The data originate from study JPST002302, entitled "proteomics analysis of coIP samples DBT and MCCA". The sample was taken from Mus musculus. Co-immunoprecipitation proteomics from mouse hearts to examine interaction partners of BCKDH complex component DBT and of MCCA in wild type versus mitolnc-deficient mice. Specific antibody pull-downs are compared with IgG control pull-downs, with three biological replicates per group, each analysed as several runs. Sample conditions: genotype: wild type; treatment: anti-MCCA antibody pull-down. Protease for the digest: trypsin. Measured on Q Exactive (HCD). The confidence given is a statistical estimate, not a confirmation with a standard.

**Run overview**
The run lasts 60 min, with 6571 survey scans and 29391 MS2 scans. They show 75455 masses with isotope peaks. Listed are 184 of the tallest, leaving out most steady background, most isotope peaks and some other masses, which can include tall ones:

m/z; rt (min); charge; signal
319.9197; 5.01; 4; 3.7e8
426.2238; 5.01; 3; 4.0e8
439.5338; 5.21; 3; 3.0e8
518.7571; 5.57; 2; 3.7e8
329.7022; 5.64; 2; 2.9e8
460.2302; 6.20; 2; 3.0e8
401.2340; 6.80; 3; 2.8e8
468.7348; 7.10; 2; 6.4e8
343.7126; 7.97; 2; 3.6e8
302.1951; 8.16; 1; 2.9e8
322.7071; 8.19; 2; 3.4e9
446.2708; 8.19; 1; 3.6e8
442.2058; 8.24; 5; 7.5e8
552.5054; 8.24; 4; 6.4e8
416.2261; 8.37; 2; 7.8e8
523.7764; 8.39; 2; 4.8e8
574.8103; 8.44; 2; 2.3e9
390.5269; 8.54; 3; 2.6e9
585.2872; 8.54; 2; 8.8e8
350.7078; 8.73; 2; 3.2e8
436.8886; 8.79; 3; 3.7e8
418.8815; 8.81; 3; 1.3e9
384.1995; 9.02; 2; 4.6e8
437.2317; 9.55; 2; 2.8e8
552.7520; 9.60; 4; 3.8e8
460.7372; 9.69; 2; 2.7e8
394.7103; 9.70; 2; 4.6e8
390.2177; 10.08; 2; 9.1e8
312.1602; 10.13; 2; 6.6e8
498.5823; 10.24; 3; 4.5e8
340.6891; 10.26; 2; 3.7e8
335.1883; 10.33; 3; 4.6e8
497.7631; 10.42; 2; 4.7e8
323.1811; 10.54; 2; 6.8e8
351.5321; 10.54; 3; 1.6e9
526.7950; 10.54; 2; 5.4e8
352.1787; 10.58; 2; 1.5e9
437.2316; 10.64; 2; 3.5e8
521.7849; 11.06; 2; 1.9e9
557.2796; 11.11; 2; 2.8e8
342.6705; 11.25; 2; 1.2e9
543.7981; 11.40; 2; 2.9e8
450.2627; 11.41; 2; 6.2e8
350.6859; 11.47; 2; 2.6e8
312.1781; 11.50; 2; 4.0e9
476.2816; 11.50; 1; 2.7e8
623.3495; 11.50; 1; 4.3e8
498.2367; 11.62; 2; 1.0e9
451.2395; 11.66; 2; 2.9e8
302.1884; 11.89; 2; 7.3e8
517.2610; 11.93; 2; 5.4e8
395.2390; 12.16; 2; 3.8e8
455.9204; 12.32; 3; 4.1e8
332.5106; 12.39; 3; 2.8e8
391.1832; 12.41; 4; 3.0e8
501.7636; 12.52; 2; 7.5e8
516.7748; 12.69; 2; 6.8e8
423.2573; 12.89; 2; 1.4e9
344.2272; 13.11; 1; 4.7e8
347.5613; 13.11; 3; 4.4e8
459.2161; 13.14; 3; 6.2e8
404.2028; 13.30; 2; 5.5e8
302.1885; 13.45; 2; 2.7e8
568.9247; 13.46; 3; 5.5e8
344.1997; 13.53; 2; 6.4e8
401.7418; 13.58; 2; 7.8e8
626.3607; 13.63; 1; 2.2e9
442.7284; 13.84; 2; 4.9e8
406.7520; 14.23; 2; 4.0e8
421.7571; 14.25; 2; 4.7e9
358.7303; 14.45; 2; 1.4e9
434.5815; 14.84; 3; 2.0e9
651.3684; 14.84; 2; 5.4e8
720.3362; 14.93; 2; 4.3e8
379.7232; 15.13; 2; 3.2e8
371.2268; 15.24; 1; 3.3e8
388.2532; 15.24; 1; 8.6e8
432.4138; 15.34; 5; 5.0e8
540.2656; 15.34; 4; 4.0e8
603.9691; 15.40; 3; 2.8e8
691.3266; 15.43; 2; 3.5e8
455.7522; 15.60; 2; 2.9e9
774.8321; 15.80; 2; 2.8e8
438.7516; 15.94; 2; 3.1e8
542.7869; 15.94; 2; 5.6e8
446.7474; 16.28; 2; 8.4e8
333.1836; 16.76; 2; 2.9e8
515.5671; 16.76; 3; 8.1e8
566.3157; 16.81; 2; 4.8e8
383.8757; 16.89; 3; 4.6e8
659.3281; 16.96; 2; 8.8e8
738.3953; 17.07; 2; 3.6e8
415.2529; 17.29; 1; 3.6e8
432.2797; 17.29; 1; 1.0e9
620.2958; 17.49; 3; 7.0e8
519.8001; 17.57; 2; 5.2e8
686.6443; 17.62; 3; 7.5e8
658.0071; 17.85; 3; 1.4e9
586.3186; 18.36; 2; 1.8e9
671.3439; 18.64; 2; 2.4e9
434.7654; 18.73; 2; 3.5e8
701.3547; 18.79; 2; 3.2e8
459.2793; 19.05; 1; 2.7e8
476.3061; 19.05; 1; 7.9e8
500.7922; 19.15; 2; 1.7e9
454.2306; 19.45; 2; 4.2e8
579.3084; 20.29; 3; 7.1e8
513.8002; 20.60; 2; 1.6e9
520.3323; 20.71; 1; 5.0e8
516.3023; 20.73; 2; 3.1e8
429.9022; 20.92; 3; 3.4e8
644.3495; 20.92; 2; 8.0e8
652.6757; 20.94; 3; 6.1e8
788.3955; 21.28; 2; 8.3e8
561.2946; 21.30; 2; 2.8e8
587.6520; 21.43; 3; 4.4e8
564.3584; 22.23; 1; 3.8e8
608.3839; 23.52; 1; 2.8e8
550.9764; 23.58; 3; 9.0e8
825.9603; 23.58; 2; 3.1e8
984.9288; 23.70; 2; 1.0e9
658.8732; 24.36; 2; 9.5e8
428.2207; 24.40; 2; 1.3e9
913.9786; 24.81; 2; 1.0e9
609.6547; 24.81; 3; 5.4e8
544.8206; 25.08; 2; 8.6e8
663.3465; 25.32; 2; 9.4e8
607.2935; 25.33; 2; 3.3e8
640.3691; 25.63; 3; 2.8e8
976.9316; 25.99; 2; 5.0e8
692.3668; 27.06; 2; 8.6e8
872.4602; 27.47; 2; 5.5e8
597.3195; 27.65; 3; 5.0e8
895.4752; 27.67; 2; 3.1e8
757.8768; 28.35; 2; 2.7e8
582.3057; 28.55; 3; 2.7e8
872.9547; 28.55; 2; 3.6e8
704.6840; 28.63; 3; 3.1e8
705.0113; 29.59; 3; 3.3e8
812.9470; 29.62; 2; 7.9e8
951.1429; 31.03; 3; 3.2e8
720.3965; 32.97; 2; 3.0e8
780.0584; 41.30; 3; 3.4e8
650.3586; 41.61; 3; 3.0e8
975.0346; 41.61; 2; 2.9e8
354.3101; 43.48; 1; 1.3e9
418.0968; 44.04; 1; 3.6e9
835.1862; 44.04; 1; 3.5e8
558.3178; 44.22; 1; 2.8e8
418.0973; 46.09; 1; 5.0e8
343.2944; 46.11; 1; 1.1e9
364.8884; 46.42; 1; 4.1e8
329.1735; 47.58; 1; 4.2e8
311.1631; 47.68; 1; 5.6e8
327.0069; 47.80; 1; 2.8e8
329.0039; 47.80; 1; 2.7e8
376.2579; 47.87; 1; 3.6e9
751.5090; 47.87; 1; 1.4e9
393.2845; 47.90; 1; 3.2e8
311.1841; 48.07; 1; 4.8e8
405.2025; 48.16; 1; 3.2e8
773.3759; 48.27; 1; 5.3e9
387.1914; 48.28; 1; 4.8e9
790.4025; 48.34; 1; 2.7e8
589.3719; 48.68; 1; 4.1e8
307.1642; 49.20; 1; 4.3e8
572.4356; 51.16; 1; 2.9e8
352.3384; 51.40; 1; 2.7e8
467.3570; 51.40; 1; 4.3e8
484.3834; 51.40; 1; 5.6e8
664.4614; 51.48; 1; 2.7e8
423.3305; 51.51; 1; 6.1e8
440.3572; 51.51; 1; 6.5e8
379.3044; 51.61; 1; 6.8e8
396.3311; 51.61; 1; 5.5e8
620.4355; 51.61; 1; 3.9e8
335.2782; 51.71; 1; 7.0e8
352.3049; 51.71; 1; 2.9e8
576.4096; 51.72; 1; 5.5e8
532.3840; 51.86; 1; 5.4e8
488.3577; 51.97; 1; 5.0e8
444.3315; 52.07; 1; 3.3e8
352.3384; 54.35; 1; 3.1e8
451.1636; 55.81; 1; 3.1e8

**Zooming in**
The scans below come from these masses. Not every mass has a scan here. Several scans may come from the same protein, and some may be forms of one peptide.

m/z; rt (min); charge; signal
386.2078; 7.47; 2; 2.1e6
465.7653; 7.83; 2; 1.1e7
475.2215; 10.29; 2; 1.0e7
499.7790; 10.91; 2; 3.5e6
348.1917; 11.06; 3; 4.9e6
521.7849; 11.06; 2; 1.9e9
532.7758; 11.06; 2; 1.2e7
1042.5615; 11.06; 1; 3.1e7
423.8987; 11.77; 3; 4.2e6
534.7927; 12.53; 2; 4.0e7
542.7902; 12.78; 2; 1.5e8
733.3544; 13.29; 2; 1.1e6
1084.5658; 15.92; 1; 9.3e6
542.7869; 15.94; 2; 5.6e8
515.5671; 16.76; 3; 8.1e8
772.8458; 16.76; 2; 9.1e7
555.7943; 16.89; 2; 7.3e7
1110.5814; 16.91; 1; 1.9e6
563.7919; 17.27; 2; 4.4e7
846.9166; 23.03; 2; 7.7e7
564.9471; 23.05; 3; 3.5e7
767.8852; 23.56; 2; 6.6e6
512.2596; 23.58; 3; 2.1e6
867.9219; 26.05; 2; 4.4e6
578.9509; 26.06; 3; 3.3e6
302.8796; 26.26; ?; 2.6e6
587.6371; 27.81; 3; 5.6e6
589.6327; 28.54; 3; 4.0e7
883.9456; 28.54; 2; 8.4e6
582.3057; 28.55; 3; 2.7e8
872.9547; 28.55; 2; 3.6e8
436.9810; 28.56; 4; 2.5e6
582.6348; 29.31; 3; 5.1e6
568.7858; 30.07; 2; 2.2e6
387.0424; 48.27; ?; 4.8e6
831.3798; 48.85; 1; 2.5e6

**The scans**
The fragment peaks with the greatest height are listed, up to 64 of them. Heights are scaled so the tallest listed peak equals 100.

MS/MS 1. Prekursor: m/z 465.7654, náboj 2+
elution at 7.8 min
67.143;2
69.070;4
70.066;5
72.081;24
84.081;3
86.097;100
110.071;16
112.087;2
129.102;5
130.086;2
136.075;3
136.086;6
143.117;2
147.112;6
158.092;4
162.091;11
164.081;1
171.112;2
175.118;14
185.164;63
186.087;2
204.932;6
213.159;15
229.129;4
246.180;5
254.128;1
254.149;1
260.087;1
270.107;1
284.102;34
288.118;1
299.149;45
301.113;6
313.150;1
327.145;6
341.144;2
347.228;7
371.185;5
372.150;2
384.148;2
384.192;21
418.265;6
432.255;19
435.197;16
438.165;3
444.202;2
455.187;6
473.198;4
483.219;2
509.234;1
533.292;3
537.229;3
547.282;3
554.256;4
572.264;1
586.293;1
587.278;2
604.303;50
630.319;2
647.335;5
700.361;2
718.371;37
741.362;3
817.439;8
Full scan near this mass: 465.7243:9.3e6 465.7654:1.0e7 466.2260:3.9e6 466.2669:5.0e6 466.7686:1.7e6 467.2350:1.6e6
Top hit: IVANDATVK
Reliability: very strong
Runners-up: none close
Labelled peaks: 72.081 (immonium V), 84.081 (immonium K-NH3), 86.097 (immonium L/I), 129.102 (y1-H2O+), 130.086 (y1-NH3+), 143.117 (int. VA-CO), 147.112 (y1+), 158.092 (int. AN-CO), 171.112 (int. VA), 185.164 (a2+), 186.087 (int. AN), 213.159 (b2+), 246.180 (y2+), 270.107 (int. DAT-H2O), 288.118 (int. DAT), 301.113 (int. AND), 347.228 (y3+), 372.150 (int. ANDA), 418.265 (y4+), 533.292 (y5+), 647.335 (y6+), 700.361 (y7-H2O+), 718.371 (y7+), 817.439 (y8+)

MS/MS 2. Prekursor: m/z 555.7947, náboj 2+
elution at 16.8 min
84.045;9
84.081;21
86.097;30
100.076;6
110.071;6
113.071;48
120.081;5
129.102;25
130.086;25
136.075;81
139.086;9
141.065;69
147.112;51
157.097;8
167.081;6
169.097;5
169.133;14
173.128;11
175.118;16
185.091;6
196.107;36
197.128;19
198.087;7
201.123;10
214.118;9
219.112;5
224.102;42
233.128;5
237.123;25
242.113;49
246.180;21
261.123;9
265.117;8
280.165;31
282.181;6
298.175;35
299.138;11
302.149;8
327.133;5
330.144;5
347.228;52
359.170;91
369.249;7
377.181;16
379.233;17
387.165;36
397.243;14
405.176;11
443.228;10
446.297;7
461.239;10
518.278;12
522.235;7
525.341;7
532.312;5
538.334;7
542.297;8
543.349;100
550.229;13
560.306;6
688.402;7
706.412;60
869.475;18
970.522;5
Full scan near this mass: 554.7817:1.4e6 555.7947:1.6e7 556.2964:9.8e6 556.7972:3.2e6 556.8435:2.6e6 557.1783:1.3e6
Top hit: (+26)-GGTYYPVTVK
Reliability: strong
Runners-up: none close
Labelled peaks: 84.045 (b1+), 84.081 (immonium K-NH3), 113.071 (a2+), 129.102 (y1-H2O+), 130.086 (y1-NH3+), 136.075 (immonium Y), 141.065 (b2+), 147.112 (y1+), 169.133 (int. PV-CO), 173.128 (int. VT-CO), 197.128 (int. PV), 201.123 (int. VT), 214.118 (a3+), 224.102 (b3-H2O+), 233.128 (int. YP-CO), 237.123 (int. TY-CO), 242.113 (b3+), 246.180 (y2+), 261.123 (int. YP), 265.117 (int. TY), 280.165 (int. PVT-H2O), 298.175 (int. PVT), 299.138 (int. YY-CO), 327.133 (int. YY), 347.228 (y3+), 377.181 (a4+), 387.165 (b4-H2O+), 397.243 (int. PVTV), 405.176 (b4+), 446.297 (y4+), 461.239 (int. YPVT), 525.341 (y5-H2O+), 543.349 (y5+), 550.229 (b5-H2O+), 688.402 (y6-H2O+), 706.412 (y6+), 869.475 (y7+), 970.522 (y8+)

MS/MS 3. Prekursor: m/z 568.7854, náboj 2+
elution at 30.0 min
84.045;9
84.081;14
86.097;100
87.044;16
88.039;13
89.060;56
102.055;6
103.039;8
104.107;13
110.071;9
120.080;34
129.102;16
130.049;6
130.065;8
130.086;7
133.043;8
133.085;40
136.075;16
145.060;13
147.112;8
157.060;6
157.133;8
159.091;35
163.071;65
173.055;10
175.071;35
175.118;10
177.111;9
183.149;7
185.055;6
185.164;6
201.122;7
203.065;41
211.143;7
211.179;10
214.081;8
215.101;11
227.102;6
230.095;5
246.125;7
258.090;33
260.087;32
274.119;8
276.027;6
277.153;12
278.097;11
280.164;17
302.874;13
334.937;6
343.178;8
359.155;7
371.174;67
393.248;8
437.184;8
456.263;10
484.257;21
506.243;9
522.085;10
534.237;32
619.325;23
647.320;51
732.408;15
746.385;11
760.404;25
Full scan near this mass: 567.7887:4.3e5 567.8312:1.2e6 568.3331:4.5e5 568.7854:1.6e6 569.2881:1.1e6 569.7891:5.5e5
Top hit: LPC(cam)IYLVDSG
Reliability: very strong
Runners-up: none close
Labelled peaks: 86.097 (immonium L/I), 88.039 (immonium D), 133.043 (immonium C(cam)), 136.075 (immonium Y), 145.060 (y2-H2O+), 163.071 (y2+), 183.149 (a2+), 211.143 (b2+), 260.087 (y3-H2O+), 278.097 (y3+), 343.178 (a3+), 359.155 (y4-H2O+), 371.174 (b3+), 437.184 (int. C(cam)IY), 456.263 (a4+), 484.257 (b4+), 534.237 (int. PC(cam)IY), 619.325 (a5+), 647.320 (b5+), 732.408 (a6+), 746.385 (int. PC(cam)IYLV), 760.404 (b6+)

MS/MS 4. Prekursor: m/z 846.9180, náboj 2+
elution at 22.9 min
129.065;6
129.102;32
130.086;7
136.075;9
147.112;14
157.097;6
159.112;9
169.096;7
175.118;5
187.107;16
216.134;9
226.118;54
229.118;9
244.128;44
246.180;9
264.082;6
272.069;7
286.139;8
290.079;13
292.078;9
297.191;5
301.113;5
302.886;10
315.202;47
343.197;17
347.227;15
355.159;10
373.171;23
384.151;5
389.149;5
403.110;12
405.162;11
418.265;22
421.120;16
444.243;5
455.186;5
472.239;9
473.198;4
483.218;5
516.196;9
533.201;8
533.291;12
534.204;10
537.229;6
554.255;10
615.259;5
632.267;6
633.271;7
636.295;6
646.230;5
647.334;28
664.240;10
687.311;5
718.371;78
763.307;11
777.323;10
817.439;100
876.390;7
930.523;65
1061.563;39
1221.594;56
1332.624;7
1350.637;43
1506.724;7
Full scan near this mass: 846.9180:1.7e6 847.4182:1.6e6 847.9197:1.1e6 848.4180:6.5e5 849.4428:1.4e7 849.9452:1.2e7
Compared with scan 1, the neutral mass is about 762.31 Da heavier. Recurring here: scan 1's y1+, y2+, y3+, y4+, y5+, y6+, y7+ and y8+.
Top hit: VSGVEC(cam)MIVANDATVK
Reliability: very strong
Runners-up: none close
Labelled peaks: 129.102 (y1-H2O+), 130.086 (y1-NH3+), 147.112 (y1+), 157.097 (int. GV), 159.112 (a2+), 169.096 (b2-H2O+), 187.107 (b2+), 216.134 (a3+), 226.118 (b3-H2O+), 229.118 (int. VE), 244.128 (b3+), 246.180 (y2+), 264.082 (int. C(cam)M-CO), 272.069 (int. EC(cam)-H2O), 286.139 (int. GVE), 290.079 (int. EC(cam)), 292.078 (int. C(cam)M), 301.113 (int. AND), 315.202 (a4+), 343.197 (b4+), 347.227 (y3+), 373.171 (int. SGVE), 389.149 (int. VEC(cam)), 403.110 (int. EC(cam)M-H2O), 405.162 (int. C(cam)MI), 418.265 (y4+), 421.120 (int. EC(cam)M), 444.243 (a5+), 472.239 (b5+), 533.291 (y5+), 534.204 (int. EC(cam)MI), 632.267 (b6+), 647.334 (y6+), 718.371 (y7+), 763.307 (b7+), 817.439 (y8+), 876.390 (b8+), 930.523 (y9+), 1061.563 (y10+), 1221.594 (y11+), 1332.624 (y12-H2O+), 1350.637 (y12+), 1506.724 (y14+)

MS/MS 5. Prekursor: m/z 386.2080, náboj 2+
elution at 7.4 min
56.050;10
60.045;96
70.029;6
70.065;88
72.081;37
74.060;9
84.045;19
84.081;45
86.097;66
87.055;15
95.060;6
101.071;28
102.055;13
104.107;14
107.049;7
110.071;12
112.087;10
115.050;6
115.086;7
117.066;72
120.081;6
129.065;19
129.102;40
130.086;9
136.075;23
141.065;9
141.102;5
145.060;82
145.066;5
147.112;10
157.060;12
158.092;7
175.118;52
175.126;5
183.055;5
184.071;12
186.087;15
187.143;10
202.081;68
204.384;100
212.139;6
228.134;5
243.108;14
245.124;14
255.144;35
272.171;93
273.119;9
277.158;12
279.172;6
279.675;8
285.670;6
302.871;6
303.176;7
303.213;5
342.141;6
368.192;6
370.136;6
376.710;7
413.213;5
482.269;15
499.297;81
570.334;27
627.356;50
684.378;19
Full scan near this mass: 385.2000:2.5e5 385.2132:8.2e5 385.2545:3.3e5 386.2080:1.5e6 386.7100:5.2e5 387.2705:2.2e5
Top hit: SGGANLPR
Reliability: very strong
Runners-up: none close
Labelled peaks: 60.045 (a1+), 70.065 (immonium P), 86.097 (immonium L/I), 87.055 (immonium N), 101.071 (int. GA-CO), 112.087 (immonium R-NH3), 115.050 (int. GG), 117.066 (a2+), 129.065 (int. GA), 145.060 (b2+), 158.092 (y1-NH3+), 175.118 (y1+), 184.071 (b3-H2O+), 186.087 (int. AN), 202.081 (b3+), 228.134 (int. NL), 243.108 (int. GAN), 245.124 (a4+), 255.144 (y2-NH3+), 272.171 (y2+), 273.119 (b4+), 277.158 (y5-NH3++), 285.670 (y5++), 370.136 (b5-NH3+), 482.269 (y4-NH3+), 499.297 (y4+), 570.334 (y5+), 627.356 (y6+), 684.378 (y7+)

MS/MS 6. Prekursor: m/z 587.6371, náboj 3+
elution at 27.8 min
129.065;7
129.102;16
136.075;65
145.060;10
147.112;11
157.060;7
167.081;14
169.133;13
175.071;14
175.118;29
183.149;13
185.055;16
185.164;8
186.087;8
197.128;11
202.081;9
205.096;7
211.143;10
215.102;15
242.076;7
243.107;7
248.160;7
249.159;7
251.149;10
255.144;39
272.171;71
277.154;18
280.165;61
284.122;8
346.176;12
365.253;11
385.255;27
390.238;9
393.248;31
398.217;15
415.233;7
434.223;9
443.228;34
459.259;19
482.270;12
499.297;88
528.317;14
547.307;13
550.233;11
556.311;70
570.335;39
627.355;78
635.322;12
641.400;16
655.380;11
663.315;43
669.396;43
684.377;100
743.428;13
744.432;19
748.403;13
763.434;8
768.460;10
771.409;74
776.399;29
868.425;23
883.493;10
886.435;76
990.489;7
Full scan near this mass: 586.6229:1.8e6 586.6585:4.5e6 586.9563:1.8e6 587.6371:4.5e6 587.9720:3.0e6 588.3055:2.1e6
Compared with scan 5, the neutral mass is about 989.49 Da heavier. Shared peaks include that scan's y1+, y2+, y4+, y5+, y6+ and y7+.
Top hit: LP(ox)C(cam)IYLVDSGGANLPR
Reliability: weak
Runners-up: none close
Labelled peaks: 129.065 (int. GA), 136.075 (immonium Y), 145.060 (int. SG), 175.118 (y1+), 183.149 (int. LP-CO), 186.087 (int. AN), 202.081 (int. SGG), 211.143 (int. LP), 215.102 (int. VD), 243.107 (int. GAN), 255.144 (y2-NH3+), 272.171 (y2+), 277.154 (y5-NH3++), 385.255 (y3+), 390.238 (int. IYL), 482.270 (y4-NH3+), 499.297 (y4+), 550.233 (int. P(ox)C(cam)IY), 570.335 (y5+), 627.355 (y6+), 635.322 (a5+), 663.315 (b5+), 684.377 (y7+), 748.403 (a6+), 771.409 (y8+), 776.399 (b6+), 868.425 (y9-H2O+), 886.435 (y9+), 990.489 (b8+)

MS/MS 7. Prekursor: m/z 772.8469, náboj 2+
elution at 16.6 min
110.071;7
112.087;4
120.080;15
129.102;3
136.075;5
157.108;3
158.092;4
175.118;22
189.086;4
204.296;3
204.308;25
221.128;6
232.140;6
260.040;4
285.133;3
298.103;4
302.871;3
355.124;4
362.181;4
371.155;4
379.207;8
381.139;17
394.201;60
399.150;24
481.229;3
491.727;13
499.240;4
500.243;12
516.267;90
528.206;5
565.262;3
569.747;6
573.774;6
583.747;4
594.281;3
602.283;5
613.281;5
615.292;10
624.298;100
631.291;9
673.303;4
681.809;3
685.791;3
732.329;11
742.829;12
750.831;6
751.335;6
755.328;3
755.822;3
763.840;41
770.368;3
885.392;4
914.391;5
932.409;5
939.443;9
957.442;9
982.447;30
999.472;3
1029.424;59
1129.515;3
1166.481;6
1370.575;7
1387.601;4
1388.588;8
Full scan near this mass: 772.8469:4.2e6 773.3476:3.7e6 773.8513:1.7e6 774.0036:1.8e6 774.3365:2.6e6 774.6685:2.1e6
Top hit: (pyro)-QADTFPDRDHFGR
Reliability: very strong
Runners-up: none close
Labelled peaks: 110.071 (immonium H), 112.087 (immonium R-NH3), 120.080 (immonium F), 157.108 (y1-H2O+), 158.092 (y1-NH3+), 175.118 (y1+), 232.140 (y2+), 285.133 (int. HF), 298.103 (b3+), 362.181 (y3-NH3+), 371.155 (a4+), 379.207 (y3+), 381.139 (b4-H2O+), 394.201 (y6++), 399.150 (b4+), 491.727 (y8-NH3++), 499.240 (y4-NH3+), 500.243 (y8++), 516.267 (y4+), 528.206 (b5-H2O+), 565.262 (y9-NH3++), 573.774 (y9++), 583.747 (b10++), 613.281 (y5-H2O+), 615.292 (y10-H2O++), 624.298 (y10++), 631.291 (y5+), 673.303 (y11-NH3++), 681.809 (y11++), 685.791 (b12++), 763.840 (prec-H2O++), 770.368 (y6-NH3+), 885.392 (y7-NH3+), 914.391 (b8+), 982.447 (y8-NH3+), 999.472 (y8+), 1029.424 (b9+), 1129.515 (y9-NH3+), 1166.481 (b10+), 1370.575 (b12+)

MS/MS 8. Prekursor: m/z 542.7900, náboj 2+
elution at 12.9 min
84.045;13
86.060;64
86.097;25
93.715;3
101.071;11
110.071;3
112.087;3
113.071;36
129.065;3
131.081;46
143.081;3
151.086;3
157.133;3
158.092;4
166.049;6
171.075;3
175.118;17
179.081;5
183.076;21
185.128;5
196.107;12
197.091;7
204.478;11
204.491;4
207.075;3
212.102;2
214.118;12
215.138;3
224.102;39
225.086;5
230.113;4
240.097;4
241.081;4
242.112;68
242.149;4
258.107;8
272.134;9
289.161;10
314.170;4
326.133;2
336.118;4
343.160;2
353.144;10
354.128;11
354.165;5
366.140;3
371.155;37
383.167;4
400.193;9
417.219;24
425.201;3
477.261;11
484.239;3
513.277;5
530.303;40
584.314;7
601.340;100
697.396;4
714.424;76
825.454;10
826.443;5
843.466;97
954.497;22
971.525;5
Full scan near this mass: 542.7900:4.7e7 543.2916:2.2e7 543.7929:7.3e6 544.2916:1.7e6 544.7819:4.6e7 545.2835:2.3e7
Top hit: (ac)-AQEIALQNR
Reliability: moderate
Runners-up: none close
Labelled peaks: 84.045 (immonium E-H2O), 86.060 (a1+), 86.097 (immonium L/I), 101.071 (immonium Q), 112.087 (immonium R-NH3), 157.133 (int. IA-CO), 158.092 (y1-NH3+), 175.118 (y1+), 185.128 (int. IA), 214.118 (a2+), 224.102 (b2-H2O+), 225.086 (b2-NH3+), 230.113 (int. QE-CO), 240.097 (int. QE-H2O), 242.112 (b2+), 242.149 (int. LQ), 258.107 (int. QE), 272.134 (y2-NH3+), 289.161 (y2+), 314.170 (int. EIA), 343.160 (a3+), 353.144 (b3-H2O+), 354.128 (b3-NH3+), 371.155 (b3+), 400.193 (y3-NH3+), 417.219 (y3+), 477.261 (y8-H2O++), 484.239 (b4+), 513.277 (y4-NH3+), 530.303 (y4+), 584.314 (y5-NH3+), 601.340 (y5+), 697.396 (y6-NH3+), 714.424 (y6+), 825.454 (y7-H2O+), 826.443 (y7-NH3+), 843.466 (y7+), 954.497 (y8-NH3+), 971.525 (y8+)

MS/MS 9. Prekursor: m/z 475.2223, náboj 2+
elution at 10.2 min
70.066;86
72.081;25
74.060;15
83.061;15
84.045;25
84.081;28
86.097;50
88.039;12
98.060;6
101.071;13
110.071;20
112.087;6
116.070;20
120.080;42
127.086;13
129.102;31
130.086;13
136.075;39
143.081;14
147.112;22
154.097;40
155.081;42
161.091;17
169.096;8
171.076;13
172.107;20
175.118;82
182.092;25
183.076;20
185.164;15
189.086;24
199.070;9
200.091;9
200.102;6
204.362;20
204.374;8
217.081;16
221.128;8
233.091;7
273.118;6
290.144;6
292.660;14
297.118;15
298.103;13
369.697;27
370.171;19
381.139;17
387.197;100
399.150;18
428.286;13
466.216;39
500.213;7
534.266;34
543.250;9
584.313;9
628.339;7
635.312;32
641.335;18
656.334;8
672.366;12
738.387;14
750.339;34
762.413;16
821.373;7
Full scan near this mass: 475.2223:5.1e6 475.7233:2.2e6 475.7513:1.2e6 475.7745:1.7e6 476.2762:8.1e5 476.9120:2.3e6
Top hit: QADTFPDR
Reliability: very strong
Runners-up: none close
Labelled peaks: 70.066 (immonium P), 74.060 (immonium T), 84.045 (immonium Q-NH3), 88.039 (immonium D), 101.071 (a1+), 112.087 (immonium R-NH3), 120.080 (immonium F), 172.107 (a2+), 175.118 (y1+), 182.092 (b2-H2O+), 183.076 (b2-NH3+), 189.086 (int. DT-CO), 199.070 (int. DT-H2O), 200.102 (b2+), 217.081 (int. DT), 273.118 (y2-NH3+), 290.144 (y2+), 297.118 (b3-H2O+), 298.103 (b3-NH3+), 370.171 (y3-NH3+), 387.197 (y3+), 399.150 (b4-NH3+), 466.216 (prec-H2O++), 534.266 (y4+), 635.312 (y5+), 750.339 (y6+), 821.373 (y7+)

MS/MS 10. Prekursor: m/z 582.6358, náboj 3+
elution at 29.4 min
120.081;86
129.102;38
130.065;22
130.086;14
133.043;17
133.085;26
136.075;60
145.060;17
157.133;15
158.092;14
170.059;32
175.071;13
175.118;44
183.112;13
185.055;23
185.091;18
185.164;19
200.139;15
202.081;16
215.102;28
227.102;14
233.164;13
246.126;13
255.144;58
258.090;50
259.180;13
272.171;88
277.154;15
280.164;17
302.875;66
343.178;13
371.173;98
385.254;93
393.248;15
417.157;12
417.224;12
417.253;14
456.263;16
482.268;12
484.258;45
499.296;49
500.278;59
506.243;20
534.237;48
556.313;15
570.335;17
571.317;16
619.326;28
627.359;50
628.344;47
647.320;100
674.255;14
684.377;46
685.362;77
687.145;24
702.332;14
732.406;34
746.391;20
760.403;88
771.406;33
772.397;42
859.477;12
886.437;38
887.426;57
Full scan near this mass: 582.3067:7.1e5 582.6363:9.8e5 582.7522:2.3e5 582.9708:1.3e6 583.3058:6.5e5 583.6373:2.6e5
Top hit: LPC(cam)IYLVDSGGAN(deam)LPR
Reliability: weak
Runners-up: LPC(cam)IYLVDSGGANLPR picked at isotope +1 (weak)
Labelled peaks (first sequence): 133.043 (immonium C(cam)), 136.075 (immonium Y), 145.060 (int. SG), 158.092 (y1-NH3+), 175.118 (y1+), 202.081 (int. SGG), 215.102 (int. VD), 255.144 (y2-NH3+), 258.090 (int. PC(cam)), 272.171 (y2+), 277.154 (int. IY), 343.178 (y7++), 371.173 (b3+), 385.254 (y3+), 456.263 (a4+), 482.268 (y4-H2O+), 484.258 (b4+), 500.278 (y4+), 534.237 (int. PC(cam)IY), 571.317 (y5+), 619.326 (a5+), 628.344 (y6+), 647.320 (b5+), 685.362 (y7+), 732.406 (a6+), 746.391 (int. PC(cam)IYLV), 760.403 (b6+), 772.397 (y8+), 859.477 (b7+), 887.426 (y9+)

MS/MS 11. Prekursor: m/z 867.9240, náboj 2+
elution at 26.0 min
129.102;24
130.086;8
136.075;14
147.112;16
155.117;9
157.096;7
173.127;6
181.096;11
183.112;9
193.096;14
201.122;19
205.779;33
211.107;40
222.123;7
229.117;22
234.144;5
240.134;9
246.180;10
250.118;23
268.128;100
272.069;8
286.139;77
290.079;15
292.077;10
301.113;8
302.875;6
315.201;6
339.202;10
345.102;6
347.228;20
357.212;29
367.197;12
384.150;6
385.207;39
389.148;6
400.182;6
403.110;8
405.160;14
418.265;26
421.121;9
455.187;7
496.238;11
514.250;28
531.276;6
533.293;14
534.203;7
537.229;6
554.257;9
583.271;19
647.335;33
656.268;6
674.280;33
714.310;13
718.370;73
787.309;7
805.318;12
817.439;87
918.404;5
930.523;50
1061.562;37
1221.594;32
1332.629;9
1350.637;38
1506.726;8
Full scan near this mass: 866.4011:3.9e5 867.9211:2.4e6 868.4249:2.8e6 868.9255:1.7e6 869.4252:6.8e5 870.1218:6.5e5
Relative to scan 4, this peptide measures about 42.01 Da heavier. Recurring here: scan 4's y6+, y7+, y8+, y9+, y10+, y11+, y12+ and y14+. Shifted by that mass: that scan's b2+ to 229.117, b3+ to 286.139, b4+ to 385.207, b5+ to 514.250, b6+ to 674.280.
Top hit: (ac)-VSGVEC(cam)MIVANDATVK
Reliability: strong
Runners-up: none close
Labelled peaks: 129.102 (y1-H2O+), 130.086 (y1-NH3+), 147.112 (y1+), 157.096 (int. GV), 201.122 (a2+), 211.107 (b2-H2O+), 229.117 (b2+), 246.180 (y2+), 268.128 (b3-H2O+), 272.069 (int. EC(cam)-H2O), 286.139 (b3+), 290.079 (int. EC(cam)), 292.077 (int. C(cam)M), 301.113 (int. AND), 347.228 (y3+), 357.212 (a4+), 367.197 (b4-H2O+), 385.207 (b4+), 389.148 (int. VEC(cam)), 400.182 (int. VAND), 403.110 (int. EC(cam)M-H2O), 405.160 (int. C(cam)MI), 418.265 (y4+), 421.121 (int. EC(cam)M), 496.238 (b5-H2O+), 514.250 (b5+), 533.293 (y5+), 534.203 (int. EC(cam)MI), 647.335 (y6+), 656.268 (b6-H2O+), 674.280 (b6+), 718.370 (y7+), 787.309 (b7-H2O+), 805.318 (b7+), 817.439 (y8+), 918.404 (b8+), 930.523 (y9+), 1061.562 (y10+), 1221.594 (y11+), 1332.629 (y12-H2O+), 1350.637 (y12+), 1506.726 (y14+)

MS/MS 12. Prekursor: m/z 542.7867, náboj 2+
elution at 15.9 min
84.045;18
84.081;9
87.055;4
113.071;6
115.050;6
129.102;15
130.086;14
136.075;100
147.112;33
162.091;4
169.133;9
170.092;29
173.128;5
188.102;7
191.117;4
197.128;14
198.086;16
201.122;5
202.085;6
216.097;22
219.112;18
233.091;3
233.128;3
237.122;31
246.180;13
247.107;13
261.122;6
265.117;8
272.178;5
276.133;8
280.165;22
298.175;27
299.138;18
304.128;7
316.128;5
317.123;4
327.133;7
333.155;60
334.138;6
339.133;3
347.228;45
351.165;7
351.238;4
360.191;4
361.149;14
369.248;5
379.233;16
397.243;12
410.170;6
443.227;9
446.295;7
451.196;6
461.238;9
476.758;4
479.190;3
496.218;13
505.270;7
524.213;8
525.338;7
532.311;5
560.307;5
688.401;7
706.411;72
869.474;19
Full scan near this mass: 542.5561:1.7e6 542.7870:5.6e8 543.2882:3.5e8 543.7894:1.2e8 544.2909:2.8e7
Against scan 2, the neutral mass is about 26.02 Da lighter. Shared peaks include that scan's y1+, y2+, y3+, y4+, y6+ and y7+. Shifted by that mass: that scan's b2+ to 115.050, b3+ to 216.097.
Top hit: GGTYYPVTVK
Reliability: very strong
Runners-up: none close
Labelled peaks: 84.081 (immonium K-NH3), 87.055 (a2+), 115.050 (b2+), 129.102 (y1-H2O+), 130.086 (y1-NH3+), 136.075 (immonium Y), 147.112 (y1+), 169.133 (int. PV-CO), 173.128 (int. VT-CO), 188.102 (a3+), 197.128 (int. PV), 198.086 (b3-H2O+), 201.122 (int. VT), 216.097 (b3+), 233.128 (int. YP-CO), 237.122 (int. TY-CO), 246.180 (y2+), 247.107 (int. TY-H2O), 261.122 (int. YP), 265.117 (int. TY), 272.178 (y5++), 280.165 (int. PVT-H2O), 298.175 (int. PVT), 299.138 (int. YY-CO), 327.133 (int. YY), 347.228 (y3+), 360.191 (int. YPV), 361.149 (b4-H2O+), 397.243 (int. PVTV), 446.295 (y4+), 461.238 (int. YPVT), 476.758 (y8-H2O++), 505.270 (y9-H2O++), 524.213 (b5-H2O+), 525.338 (y5-H2O+), 688.401 (y6-H2O+), 706.411 (y6+), 869.474 (y7+)

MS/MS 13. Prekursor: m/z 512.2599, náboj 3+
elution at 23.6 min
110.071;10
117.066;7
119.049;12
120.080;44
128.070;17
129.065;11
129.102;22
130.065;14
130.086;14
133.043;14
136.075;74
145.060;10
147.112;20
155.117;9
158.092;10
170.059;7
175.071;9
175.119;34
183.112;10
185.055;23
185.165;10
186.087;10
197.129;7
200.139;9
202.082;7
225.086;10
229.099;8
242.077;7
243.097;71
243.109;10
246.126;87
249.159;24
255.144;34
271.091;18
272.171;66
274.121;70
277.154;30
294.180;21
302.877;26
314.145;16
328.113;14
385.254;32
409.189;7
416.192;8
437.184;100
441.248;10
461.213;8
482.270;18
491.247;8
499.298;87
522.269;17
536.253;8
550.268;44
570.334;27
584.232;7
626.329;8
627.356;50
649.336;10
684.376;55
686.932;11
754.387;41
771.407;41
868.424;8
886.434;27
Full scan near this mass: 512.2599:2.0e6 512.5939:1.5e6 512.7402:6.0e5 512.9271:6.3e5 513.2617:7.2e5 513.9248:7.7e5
Against scan 5, this peptide measures about 763.36 Da heavier. Shared peaks include that scan's y1+, y2+, y4+, y5+, y6+ and y7+.
Top hit: C(cam)IYLVDSGGANLPR
Reliability: very strong
Runners-up: none close
Labelled peaks: 117.066 (int. SG-CO), 129.065 (int. GA), 133.043 (a1+), 136.075 (immonium Y), 145.060 (int. SG), 158.092 (y1-NH3+), 175.119 (y1+), 186.087 (int. AN), 202.082 (int. SGG), 243.109 (int. GAN), 246.126 (a2+), 255.144 (y2-NH3+), 272.171 (y2+), 274.121 (b2+), 277.154 (y5-NH3++), 385.254 (y3+), 409.189 (a3+), 437.184 (b3+), 482.270 (y4-NH3+), 491.247 (int. YLVD), 499.298 (y4+), 522.269 (a4+), 550.268 (b4+), 570.334 (y5+), 627.356 (y6+), 649.336 (b5+), 684.376 (y7+), 754.387 (y8-NH3+), 771.407 (y8+), 868.424 (y9-H2O+), 886.434 (y9+)

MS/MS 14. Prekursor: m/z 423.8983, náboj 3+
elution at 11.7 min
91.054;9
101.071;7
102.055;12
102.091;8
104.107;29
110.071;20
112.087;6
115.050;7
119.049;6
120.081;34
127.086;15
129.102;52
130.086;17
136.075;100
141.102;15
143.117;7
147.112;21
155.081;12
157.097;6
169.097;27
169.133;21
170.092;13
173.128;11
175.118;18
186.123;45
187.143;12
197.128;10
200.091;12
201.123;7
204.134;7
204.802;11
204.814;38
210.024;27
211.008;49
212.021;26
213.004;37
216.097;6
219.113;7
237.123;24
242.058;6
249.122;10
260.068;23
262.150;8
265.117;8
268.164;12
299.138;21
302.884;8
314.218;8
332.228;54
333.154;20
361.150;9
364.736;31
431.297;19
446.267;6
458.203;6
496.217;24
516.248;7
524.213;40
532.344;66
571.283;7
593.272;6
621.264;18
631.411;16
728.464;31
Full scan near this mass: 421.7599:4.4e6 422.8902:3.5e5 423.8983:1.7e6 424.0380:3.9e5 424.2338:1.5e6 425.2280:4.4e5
Compared with scan 12, this peptide measures about 185.11 Da heavier. The peaks in common include scan 12's b2+, b3+ and y1+. Moved by the same mass, divided by the ion's charge: that scan's y2+ to 431.297 (y3+ here), y3+ to 532.344 (y4+ here), y4+ to 631.411 (y5+ here), y5++ to 364.736 (y6++ here).
Top hit: GGTYYPVTVK(cam)K
Reliability: moderate
Runners-up: none close
Labelled peaks: 115.050 (b2+), 129.102 (y1-H2O+), 130.086 (y1-NH3+), 136.075 (immonium Y), 147.112 (y1+), 216.097 (b3+), 314.218 (y2-H2O+), 332.228 (y2+), 361.150 (b4-H2O+), 364.736 (y6++), 431.297 (y3+), 446.267 (y7++), 524.213 (b5-H2O+), 532.344 (y4+), 621.264 (b6-H2O+), 631.411 (y5+), 728.464 (y6+)

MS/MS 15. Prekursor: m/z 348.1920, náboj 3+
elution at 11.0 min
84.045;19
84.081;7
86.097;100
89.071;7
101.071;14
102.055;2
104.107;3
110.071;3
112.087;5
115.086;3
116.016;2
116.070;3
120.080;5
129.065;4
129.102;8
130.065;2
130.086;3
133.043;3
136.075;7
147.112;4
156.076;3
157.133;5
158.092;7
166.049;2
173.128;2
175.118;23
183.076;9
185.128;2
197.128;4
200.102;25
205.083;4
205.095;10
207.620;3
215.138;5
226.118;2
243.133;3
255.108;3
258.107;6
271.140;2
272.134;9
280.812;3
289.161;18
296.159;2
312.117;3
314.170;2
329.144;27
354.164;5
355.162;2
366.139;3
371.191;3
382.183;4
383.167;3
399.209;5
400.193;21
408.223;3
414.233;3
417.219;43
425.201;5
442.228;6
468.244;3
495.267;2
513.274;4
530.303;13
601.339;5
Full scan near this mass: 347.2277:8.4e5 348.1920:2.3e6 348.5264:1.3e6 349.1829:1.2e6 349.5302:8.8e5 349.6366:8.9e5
Top hit: AQEIALQNR
Reliability: very strong
Runners-up: none close
Labelled peaks: 84.045 (immonium E-H2O), 86.097 (immonium L/I), 101.071 (immonium Q), 102.055 (immonium E), 112.087 (immonium R-NH3), 157.133 (int. IA-CO), 158.092 (y1-NH3+), 175.118 (y1+), 183.076 (b2-NH3+), 185.128 (int. IA), 200.102 (b2+), 215.138 (int. EI-CO), 243.133 (int. EI), 258.107 (int. QE), 272.134 (y2-NH3+), 289.161 (y2+), 296.159 (int. EIA-H2O), 312.117 (b3-NH3+), 314.170 (int. EIA), 329.144 (b3+), 371.191 (int. QEI), 399.209 (y3-H2O+), 400.193 (y3-NH3+), 414.233 (a4+), 417.219 (y3+), 425.201 (b4-NH3+), 442.228 (b4+), 530.303 (y4+), 601.339 (y5+)

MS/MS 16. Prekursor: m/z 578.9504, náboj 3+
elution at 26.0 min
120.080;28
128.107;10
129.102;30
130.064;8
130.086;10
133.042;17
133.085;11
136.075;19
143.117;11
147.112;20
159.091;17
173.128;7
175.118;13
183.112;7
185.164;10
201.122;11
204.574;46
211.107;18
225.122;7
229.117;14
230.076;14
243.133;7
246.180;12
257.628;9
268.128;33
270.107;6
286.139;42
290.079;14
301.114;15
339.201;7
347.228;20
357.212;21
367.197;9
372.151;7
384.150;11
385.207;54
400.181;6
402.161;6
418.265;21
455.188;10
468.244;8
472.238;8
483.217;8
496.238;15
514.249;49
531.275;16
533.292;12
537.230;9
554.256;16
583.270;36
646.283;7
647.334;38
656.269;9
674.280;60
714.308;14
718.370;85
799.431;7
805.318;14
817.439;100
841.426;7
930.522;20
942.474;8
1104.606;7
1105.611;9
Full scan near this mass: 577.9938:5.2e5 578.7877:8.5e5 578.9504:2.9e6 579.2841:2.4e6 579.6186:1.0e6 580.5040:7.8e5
The same neutral mass as scan 11, at another charge and at about the same time. The peaks in common include that scan's y2+, y3+, y4+, y5+, y6+, y7+, y8+ and y9+.
Top hit: (ac)-VSGVEC(cam)MIVANDATVK
Reliability: strong
Runners-up: none close
Labelled peaks: 129.102 (y1-H2O+), 130.086 (y1-NH3+), 133.042 (immonium C(cam)), 147.112 (y1+), 201.122 (a2+), 211.107 (b2-H2O+), 229.117 (b2+), 230.076 (int. ND), 246.180 (y2+), 268.128 (b3-H2O+), 286.139 (b3+), 290.079 (int. EC(cam)), 301.114 (int. AND), 347.228 (y3+), 357.212 (a4+), 367.197 (b4-H2O+), 372.151 (int. ANDA), 385.207 (b4+), 400.181 (int. VAND), 402.161 (int. NDAT), 418.265 (y4+), 496.238 (b5-H2O+), 514.249 (b5+), 533.292 (y5+), 646.283 (a6+), 647.334 (y6+), 656.269 (b6-H2O+), 674.280 (b6+), 718.370 (y7+), 799.431 (y8-H2O+), 805.318 (b7+), 817.439 (y8+), 930.522 (y9+)

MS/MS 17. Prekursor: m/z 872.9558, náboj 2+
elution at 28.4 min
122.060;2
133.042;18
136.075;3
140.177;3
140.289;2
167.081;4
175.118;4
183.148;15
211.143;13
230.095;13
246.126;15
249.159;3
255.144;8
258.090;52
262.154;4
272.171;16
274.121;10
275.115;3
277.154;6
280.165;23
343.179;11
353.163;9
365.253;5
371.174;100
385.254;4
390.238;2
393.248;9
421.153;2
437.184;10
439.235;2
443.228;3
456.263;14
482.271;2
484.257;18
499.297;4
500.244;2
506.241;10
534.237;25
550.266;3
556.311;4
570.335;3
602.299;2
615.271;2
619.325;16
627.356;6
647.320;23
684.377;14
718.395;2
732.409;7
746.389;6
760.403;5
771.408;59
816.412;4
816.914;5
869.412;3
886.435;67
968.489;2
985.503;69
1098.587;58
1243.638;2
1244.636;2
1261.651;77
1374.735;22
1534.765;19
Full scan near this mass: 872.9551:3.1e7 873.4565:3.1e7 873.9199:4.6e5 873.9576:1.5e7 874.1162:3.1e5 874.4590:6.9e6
Against scan 13, the neutral mass is about 210.14 Da heavier. Shared peaks include scan 13's y2+, y3+, y4+, y5+, y6+, y7+, y8+ and y9+. Shifted by that mass: that scan's b2+ to 484.257 (b4+ here), b3+ to 647.320 (b5+ here), b4+ to 760.403 (b6+ here).
Top hit: LPC(cam)IYLVDSGGANLPR
Reliability: very strong
Runners-up: none close
Labelled peaks: 133.042 (immonium C(cam)), 136.075 (immonium Y), 175.118 (y1+), 183.148 (a2+), 211.143 (b2+), 230.095 (int. PC(cam)-CO), 246.126 (int. C(cam)I-CO), 249.159 (int. IY-CO), 255.144 (y2-NH3+), 258.090 (int. PC(cam)), 272.171 (y2+), 274.121 (int. C(cam)I), 277.154 (int. IY), 343.179 (a3+), 353.163 (b3-H2O+), 371.174 (b3+), 385.254 (y3+), 390.238 (int. IYL), 437.184 (int. C(cam)IY), 456.263 (a4+), 482.271 (y4-NH3+), 484.257 (b4+), 499.297 (y4+), 534.237 (int. PC(cam)IY), 550.266 (int. C(cam)IYL), 570.335 (y5+), 619.325 (a5+), 627.356 (y6+), 647.320 (b5+), 684.377 (y7+), 732.409 (a6+), 746.389 (int. PC(cam)IYLV), 760.403 (b6+), 771.408 (y8+), 816.412 (y15++), 816.914 (y15++ M+1), 869.412 (y9-NH3+), 886.435 (y9+), 985.503 (y10+), 1098.587 (y11+), 1243.638 (y12-H2O+), 1244.636 (y12-H2O+ M+1), 1261.651 (y12+), 1374.735 (y13+), 1534.765 (y14+)

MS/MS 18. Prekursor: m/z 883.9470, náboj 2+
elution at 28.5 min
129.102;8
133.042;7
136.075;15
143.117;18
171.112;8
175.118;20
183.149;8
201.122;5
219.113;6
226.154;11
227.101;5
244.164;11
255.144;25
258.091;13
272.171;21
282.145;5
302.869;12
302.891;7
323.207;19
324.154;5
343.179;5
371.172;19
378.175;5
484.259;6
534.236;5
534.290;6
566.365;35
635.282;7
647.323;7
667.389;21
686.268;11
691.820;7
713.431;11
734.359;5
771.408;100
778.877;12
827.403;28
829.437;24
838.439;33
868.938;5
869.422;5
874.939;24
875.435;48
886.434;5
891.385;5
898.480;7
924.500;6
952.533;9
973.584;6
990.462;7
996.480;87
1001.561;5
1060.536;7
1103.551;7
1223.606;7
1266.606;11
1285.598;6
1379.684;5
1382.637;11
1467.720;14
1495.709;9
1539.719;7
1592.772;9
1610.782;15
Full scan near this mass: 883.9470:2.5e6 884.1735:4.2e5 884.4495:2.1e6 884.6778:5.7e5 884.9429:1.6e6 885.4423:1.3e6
Against scan 17, this peptide measures about 21.98 Da heavier. Shared peaks include that scan's b3+, b4+, b5+, y1+, y2+ and y8+. Moved by the same mass, divided by the ion's charge: scan 17's y15++ to 827.403.
Top hit: LPC(cam)IYLVDSGGANLPR, carrying a sodium ion in place of a proton (+21.982 Da) at an undetermined site
Reliability: strong
Runners-up: none close
Labelled peaks: 133.042 (immonium C(cam)), 136.075 (immonium Y), 175.118 (y1+), 183.149 (a2+), 255.144 (y2-NH3+), 258.091 (int. PC(cam)), 272.171 (y2+), 343.179 (a3+), 371.172 (b3+), 484.259 (b4+), 534.236 (int. PC(cam)IY), 647.323 (b5+), 771.408 (y8+), 778.877 (y14++), 827.403 (y15++), 874.939 (prec-H2O++), 875.435 (prec-NH3++), 891.385 (y9-NH3+), 990.462 (y10-NH3+), 996.480 (b8+), 1103.551 (y11-NH3+), 1266.606 (y12-NH3+), 1379.684 (y13-NH3+), 1382.637 (b13+), 1467.720 (a14+), 1495.709 (b14+), 1539.719 (y14-NH3+), 1592.772 (b15+)

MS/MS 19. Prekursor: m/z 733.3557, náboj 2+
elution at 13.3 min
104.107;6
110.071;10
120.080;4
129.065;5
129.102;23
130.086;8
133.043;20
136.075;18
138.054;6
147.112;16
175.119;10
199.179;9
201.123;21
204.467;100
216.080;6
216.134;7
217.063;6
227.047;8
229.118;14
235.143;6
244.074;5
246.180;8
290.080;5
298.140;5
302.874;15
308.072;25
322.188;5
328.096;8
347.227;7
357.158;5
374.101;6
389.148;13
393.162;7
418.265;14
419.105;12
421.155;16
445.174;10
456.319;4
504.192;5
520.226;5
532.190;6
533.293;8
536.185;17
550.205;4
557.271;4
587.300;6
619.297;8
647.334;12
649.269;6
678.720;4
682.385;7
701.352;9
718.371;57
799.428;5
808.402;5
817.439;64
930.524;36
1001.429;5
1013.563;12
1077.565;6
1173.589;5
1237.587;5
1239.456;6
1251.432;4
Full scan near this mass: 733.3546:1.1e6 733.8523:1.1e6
Compared with scan 4, this peptide measures about 227.12 Da lighter. Recurring here: that scan's y2+, y3+, y4+, y5+, y6+, y7+, y8+ and y9+. Shifted by that mass: scan 4's b7+ to 536.185 (b4+ here), b8+ to 649.269 (b5+ here).
Top hit: VEC(cam)M(ox)IVANDATVK
Reliability: very strong
Runners-up: none close
Labelled peaks: 129.102 (y1-H2O+), 130.086 (y1-NH3+), 133.043 (immonium C(cam)), 147.112 (y1+), 201.123 (a2+), 229.118 (b2+), 246.180 (y2+), 290.080 (int. EC(cam)), 308.072 (int. C(cam)M(ox)), 347.227 (y3+), 389.148 (b3+), 418.265 (y4+), 421.155 (int. C(cam)M(ox)I), 520.226 (int. C(cam)M(ox)IV), 533.293 (y5+), 536.185 (b4+), 587.300 (y11-CH4SO++), 619.297 (y11++), 647.334 (y6+), 649.269 (b5+), 701.352 (prec-CH4SO++), 718.371 (y7+), 799.428 (y8-H2O+), 817.439 (y8+), 930.524 (y9+), 1013.563 (y10-CH4SO+), 1077.565 (y10+), 1173.589 (y11-CH4SO+), 1237.587 (y11+)

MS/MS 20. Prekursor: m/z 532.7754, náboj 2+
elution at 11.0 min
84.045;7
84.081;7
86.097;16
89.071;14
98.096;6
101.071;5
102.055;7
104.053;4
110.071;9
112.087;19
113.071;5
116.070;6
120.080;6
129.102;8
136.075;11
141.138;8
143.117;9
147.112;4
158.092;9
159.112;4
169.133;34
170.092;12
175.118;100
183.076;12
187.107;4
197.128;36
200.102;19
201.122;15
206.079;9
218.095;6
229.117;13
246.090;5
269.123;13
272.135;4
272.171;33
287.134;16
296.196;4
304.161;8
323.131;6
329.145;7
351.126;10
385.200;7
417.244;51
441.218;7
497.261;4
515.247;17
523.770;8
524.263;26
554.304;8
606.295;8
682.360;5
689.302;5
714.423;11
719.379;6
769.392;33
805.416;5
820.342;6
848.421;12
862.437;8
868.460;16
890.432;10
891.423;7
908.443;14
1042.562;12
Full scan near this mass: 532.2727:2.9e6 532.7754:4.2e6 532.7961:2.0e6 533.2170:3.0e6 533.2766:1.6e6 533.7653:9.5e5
Relative to scan 15, this peptide measures about 21.98 Da heavier. Shared peaks include scan 15's b2+ and y1+. Moved by the same mass: that scan's b3+ to 351.126.
Top hit: AQEIALQNR, carrying a sodium ion in place of a proton (+21.982 Da) at an undetermined site
Reliability: strong
Runners-up: none close
Labelled peaks: 84.045 (immonium Q-NH3), 86.097 (immonium L/I), 101.071 (immonium Q), 112.087 (immonium R-NH3), 158.092 (y1-NH3+), 175.118 (y1+), 183.076 (b2-NH3+), 200.102 (b2+), 272.135 (y2-NH3+), 323.131 (a3+), 351.126 (b3+), 497.261 (y8++), 523.770 (prec-H2O++), 524.263 (prec-NH3++), 714.423 (y6+), 848.421 (y7-NH3+), 862.437 (a8+), 890.432 (b8+)

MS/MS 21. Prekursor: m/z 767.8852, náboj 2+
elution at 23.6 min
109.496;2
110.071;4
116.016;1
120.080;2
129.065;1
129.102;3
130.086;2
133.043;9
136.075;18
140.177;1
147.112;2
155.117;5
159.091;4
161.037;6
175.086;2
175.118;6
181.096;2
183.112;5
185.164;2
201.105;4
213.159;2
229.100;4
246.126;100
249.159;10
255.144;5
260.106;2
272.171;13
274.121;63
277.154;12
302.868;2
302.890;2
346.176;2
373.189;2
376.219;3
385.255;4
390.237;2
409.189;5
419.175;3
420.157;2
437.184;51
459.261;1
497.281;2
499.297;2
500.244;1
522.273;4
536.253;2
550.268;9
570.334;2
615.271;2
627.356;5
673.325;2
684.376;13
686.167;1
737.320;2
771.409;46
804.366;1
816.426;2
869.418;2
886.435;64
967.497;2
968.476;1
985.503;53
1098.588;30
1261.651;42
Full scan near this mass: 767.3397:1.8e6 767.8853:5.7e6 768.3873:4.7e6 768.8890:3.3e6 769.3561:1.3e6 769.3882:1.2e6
Same neutral mass as scan 13, at another charge and at about the same time. Shared peaks include that scan's y2+, y3+, y4+, y5+, y6+, y7+, y8+ and y9+.
Top hit: C(cam)IYLVDSGGANLPR
Reliability: very strong
Runners-up: none close
Labelled peaks: 129.065 (int. GA), 133.043 (a1+), 136.075 (immonium Y), 175.118 (y1+), 185.164 (int. LV-CO), 213.159 (int. LV), 246.126 (a2+), 249.159 (int. IY-CO), 255.144 (y2-NH3+), 272.171 (y2+), 274.121 (b2+), 277.154 (int. IY), 376.219 (int. YLV), 385.255 (y3+), 390.237 (int. IYL), 409.189 (a3+), 419.175 (b3-H2O+), 437.184 (b3+), 499.297 (y4+), 522.273 (a4+), 550.268 (b4+), 570.334 (y5+), 627.356 (y6+), 684.376 (y7+), 771.409 (y8+), 886.435 (y9+), 967.497 (y10-H2O+), 968.476 (y10-NH3+), 985.503 (y10+), 1098.588 (y11+), 1261.651 (y12+)

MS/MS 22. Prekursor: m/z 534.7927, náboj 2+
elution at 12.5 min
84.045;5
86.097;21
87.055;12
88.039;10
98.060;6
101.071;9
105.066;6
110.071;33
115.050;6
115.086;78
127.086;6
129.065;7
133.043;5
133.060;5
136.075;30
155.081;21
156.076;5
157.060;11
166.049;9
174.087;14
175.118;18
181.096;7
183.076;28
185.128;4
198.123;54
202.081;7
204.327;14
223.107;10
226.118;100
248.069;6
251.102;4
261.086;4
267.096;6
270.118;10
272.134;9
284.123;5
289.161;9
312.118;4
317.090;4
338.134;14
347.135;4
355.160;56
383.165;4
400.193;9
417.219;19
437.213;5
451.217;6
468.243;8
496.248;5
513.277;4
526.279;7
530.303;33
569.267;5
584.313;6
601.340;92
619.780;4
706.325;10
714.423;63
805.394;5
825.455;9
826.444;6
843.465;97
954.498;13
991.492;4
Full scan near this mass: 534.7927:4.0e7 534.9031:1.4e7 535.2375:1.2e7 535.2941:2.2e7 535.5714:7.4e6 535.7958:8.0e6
Relative to scan 15, the neutral mass is about 26.02 Da heavier. The peaks in common include scan 15's y1+, y2+, y3+, y4+ and y5+. Moved by the same mass: that scan's b2+ to 226.118, b3+ to 355.160, b4+ to 468.243.
Top hit: (+26)-AQEIALQNR
Reliability: strong
Runners-up: none close
Labelled peaks: 84.045 (immonium E-H2O), 86.097 (immonium L/I), 87.055 (immonium N), 98.060 (b1+), 101.071 (immonium Q), 175.118 (y1+), 185.128 (int. IA), 198.123 (a2+), 226.118 (b2+), 272.134 (y2-NH3+), 289.161 (y2+), 338.134 (b3-NH3+), 355.160 (b3+), 400.193 (y3-NH3+), 417.219 (y3+), 451.217 (b4-NH3+), 468.243 (b4+), 513.277 (y4-NH3+), 526.279 (prec-NH3++), 530.303 (y4+), 584.313 (y5-NH3+), 601.340 (y5+), 714.423 (y6+), 825.455 (y7-H2O+), 826.444 (y7-NH3+), 843.465 (y7+), 954.498 (y8-NH3+)

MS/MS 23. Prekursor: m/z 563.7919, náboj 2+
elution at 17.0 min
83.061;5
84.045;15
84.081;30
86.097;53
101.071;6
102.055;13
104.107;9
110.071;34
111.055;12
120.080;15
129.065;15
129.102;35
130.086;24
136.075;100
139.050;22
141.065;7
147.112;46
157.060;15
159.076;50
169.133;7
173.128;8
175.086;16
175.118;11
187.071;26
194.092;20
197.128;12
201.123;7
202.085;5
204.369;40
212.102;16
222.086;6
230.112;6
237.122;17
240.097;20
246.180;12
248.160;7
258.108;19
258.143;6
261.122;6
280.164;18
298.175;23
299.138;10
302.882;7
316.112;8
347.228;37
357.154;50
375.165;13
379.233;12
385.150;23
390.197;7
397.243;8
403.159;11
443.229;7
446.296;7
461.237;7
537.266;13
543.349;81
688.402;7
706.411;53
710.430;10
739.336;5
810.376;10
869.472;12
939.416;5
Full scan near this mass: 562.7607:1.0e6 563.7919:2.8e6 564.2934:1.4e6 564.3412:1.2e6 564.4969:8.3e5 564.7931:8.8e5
Compared with scan 12, this peptide measures about 42.01 Da heavier. The peaks in common include that scan's y1+, y2+, y3+, y4+, y6+ and y7+. Shifted by that mass: scan 12's b2+ to 157.060, b3+ to 258.108.
Top hit: (ac)-GGTYYPVTVK
Reliability: strong
Runners-up: none close
Labelled peaks: 84.081 (immonium K-NH3), 129.065 (a2+), 129.102 (y1-H2O+), 130.086 (y1-NH3+), 136.075 (immonium Y), 139.050 (b2-H2O+), 147.112 (y1+), 157.060 (b2+), 230.112 (a3+), 240.097 (b3-H2O+), 246.180 (y2+), 258.108 (b3+), 280.164 (int. PVT-H2O), 298.175 (int. PVT), 347.228 (y3+), 397.243 (int. PVTV), 403.159 (b4-H2O+), 446.296 (y4+), 461.237 (int. YPVT), 543.349 (y5+), 688.402 (y6-H2O+), 706.411 (y6+), 869.472 (y7+)

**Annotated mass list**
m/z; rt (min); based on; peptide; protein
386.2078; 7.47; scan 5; SGGANLPR; Mccc2
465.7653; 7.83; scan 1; IVANDATVK; Mccc2
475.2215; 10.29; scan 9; QADTFPDR; Mccc2
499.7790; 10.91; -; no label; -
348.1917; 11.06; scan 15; AQEIALQNR; Mccc2
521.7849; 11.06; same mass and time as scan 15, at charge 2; AQEIALQNR; Mccc2
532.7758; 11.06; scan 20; AQEIALQNR and a sodium ion in place of a proton (+21.982 Da), position not fixed by the fragments; Mccc2
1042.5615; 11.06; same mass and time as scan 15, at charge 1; AQEIALQNR; Mccc2
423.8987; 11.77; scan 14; GGTYYPVTVK(cam)K (uncertain); Mccc2, if the peptide is right
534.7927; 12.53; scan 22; (+26)-AQEIALQNR; Mccc2
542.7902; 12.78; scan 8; (ac)-AQEIALQNR (uncertain); Mccc2, if the peptide is right
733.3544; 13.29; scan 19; VEC(cam)M(ox)IVANDATVK; Mccc2
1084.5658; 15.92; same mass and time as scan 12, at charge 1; GGTYYPVTVK; Mccc2
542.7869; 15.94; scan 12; GGTYYPVTVK; Mccc2
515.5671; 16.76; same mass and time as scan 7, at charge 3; (pyro)-QADTFPDRDHFGR; Mccc2
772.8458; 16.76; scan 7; (pyro)-QADTFPDRDHFGR; Mccc2
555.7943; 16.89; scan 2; (+26)-GGTYYPVTVK; Mccc2
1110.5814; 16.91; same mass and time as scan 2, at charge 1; (+26)-GGTYYPVTVK; Mccc2
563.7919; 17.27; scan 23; (ac)-GGTYYPVTVK; Mccc2
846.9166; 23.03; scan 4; VSGVEC(cam)MIVANDATVK; Mccc2
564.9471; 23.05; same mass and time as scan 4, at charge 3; VSGVEC(cam)MIVANDATVK; Mccc2
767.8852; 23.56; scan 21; C(cam)IYLVDSGGANLPR; Mccc2
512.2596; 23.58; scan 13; C(cam)IYLVDSGGANLPR; Mccc2
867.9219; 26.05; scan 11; (ac)-VSGVEC(cam)MIVANDATVK; Mccc2
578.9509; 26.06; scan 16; (ac)-VSGVEC(cam)MIVANDATVK; Mccc2
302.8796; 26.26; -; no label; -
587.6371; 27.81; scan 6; LP(ox)C(cam)IYLVDSGGANLPR (uncertain); Mccc2, if the peptide is right
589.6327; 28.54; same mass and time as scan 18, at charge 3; LPC(cam)IYLVDSGGANLPR with a sodium ion in place of a proton (+21.982 Da) (unlocalised); Mccc2
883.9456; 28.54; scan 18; LPC(cam)IYLVDSGGANLPR + a sodium ion in place of a proton (+21.982 Da) (site open); Mccc2
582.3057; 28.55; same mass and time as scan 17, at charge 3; LPC(cam)IYLVDSGGANLPR; Mccc2
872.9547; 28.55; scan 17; LPC(cam)IYLVDSGGANLPR; Mccc2
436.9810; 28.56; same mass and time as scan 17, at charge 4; LPC(cam)IYLVDSGGANLPR; Mccc2
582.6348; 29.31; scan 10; LPC(cam)IYLVDSGGAN(deam)LPR (uncertain); Mccc2
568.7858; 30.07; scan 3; LPC(cam)IYLVDSG; Mccc2
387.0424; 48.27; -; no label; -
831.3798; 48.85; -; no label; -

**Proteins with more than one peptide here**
- Scans 1, 2, 3, 4, 5, 7, 9, 10, 11, 12, 13, 15, 16, 17, 18, 19, 20, 21, 22 and 23: 11 peptides of Methylcrotonoyl-CoA carboxylase beta chain, mitochondrial (Mccc2, Q3ULD5). These scans cover residues 126-151 and 156-193 of its 563 residues. Scans 6, 8 and 14 may belong here too.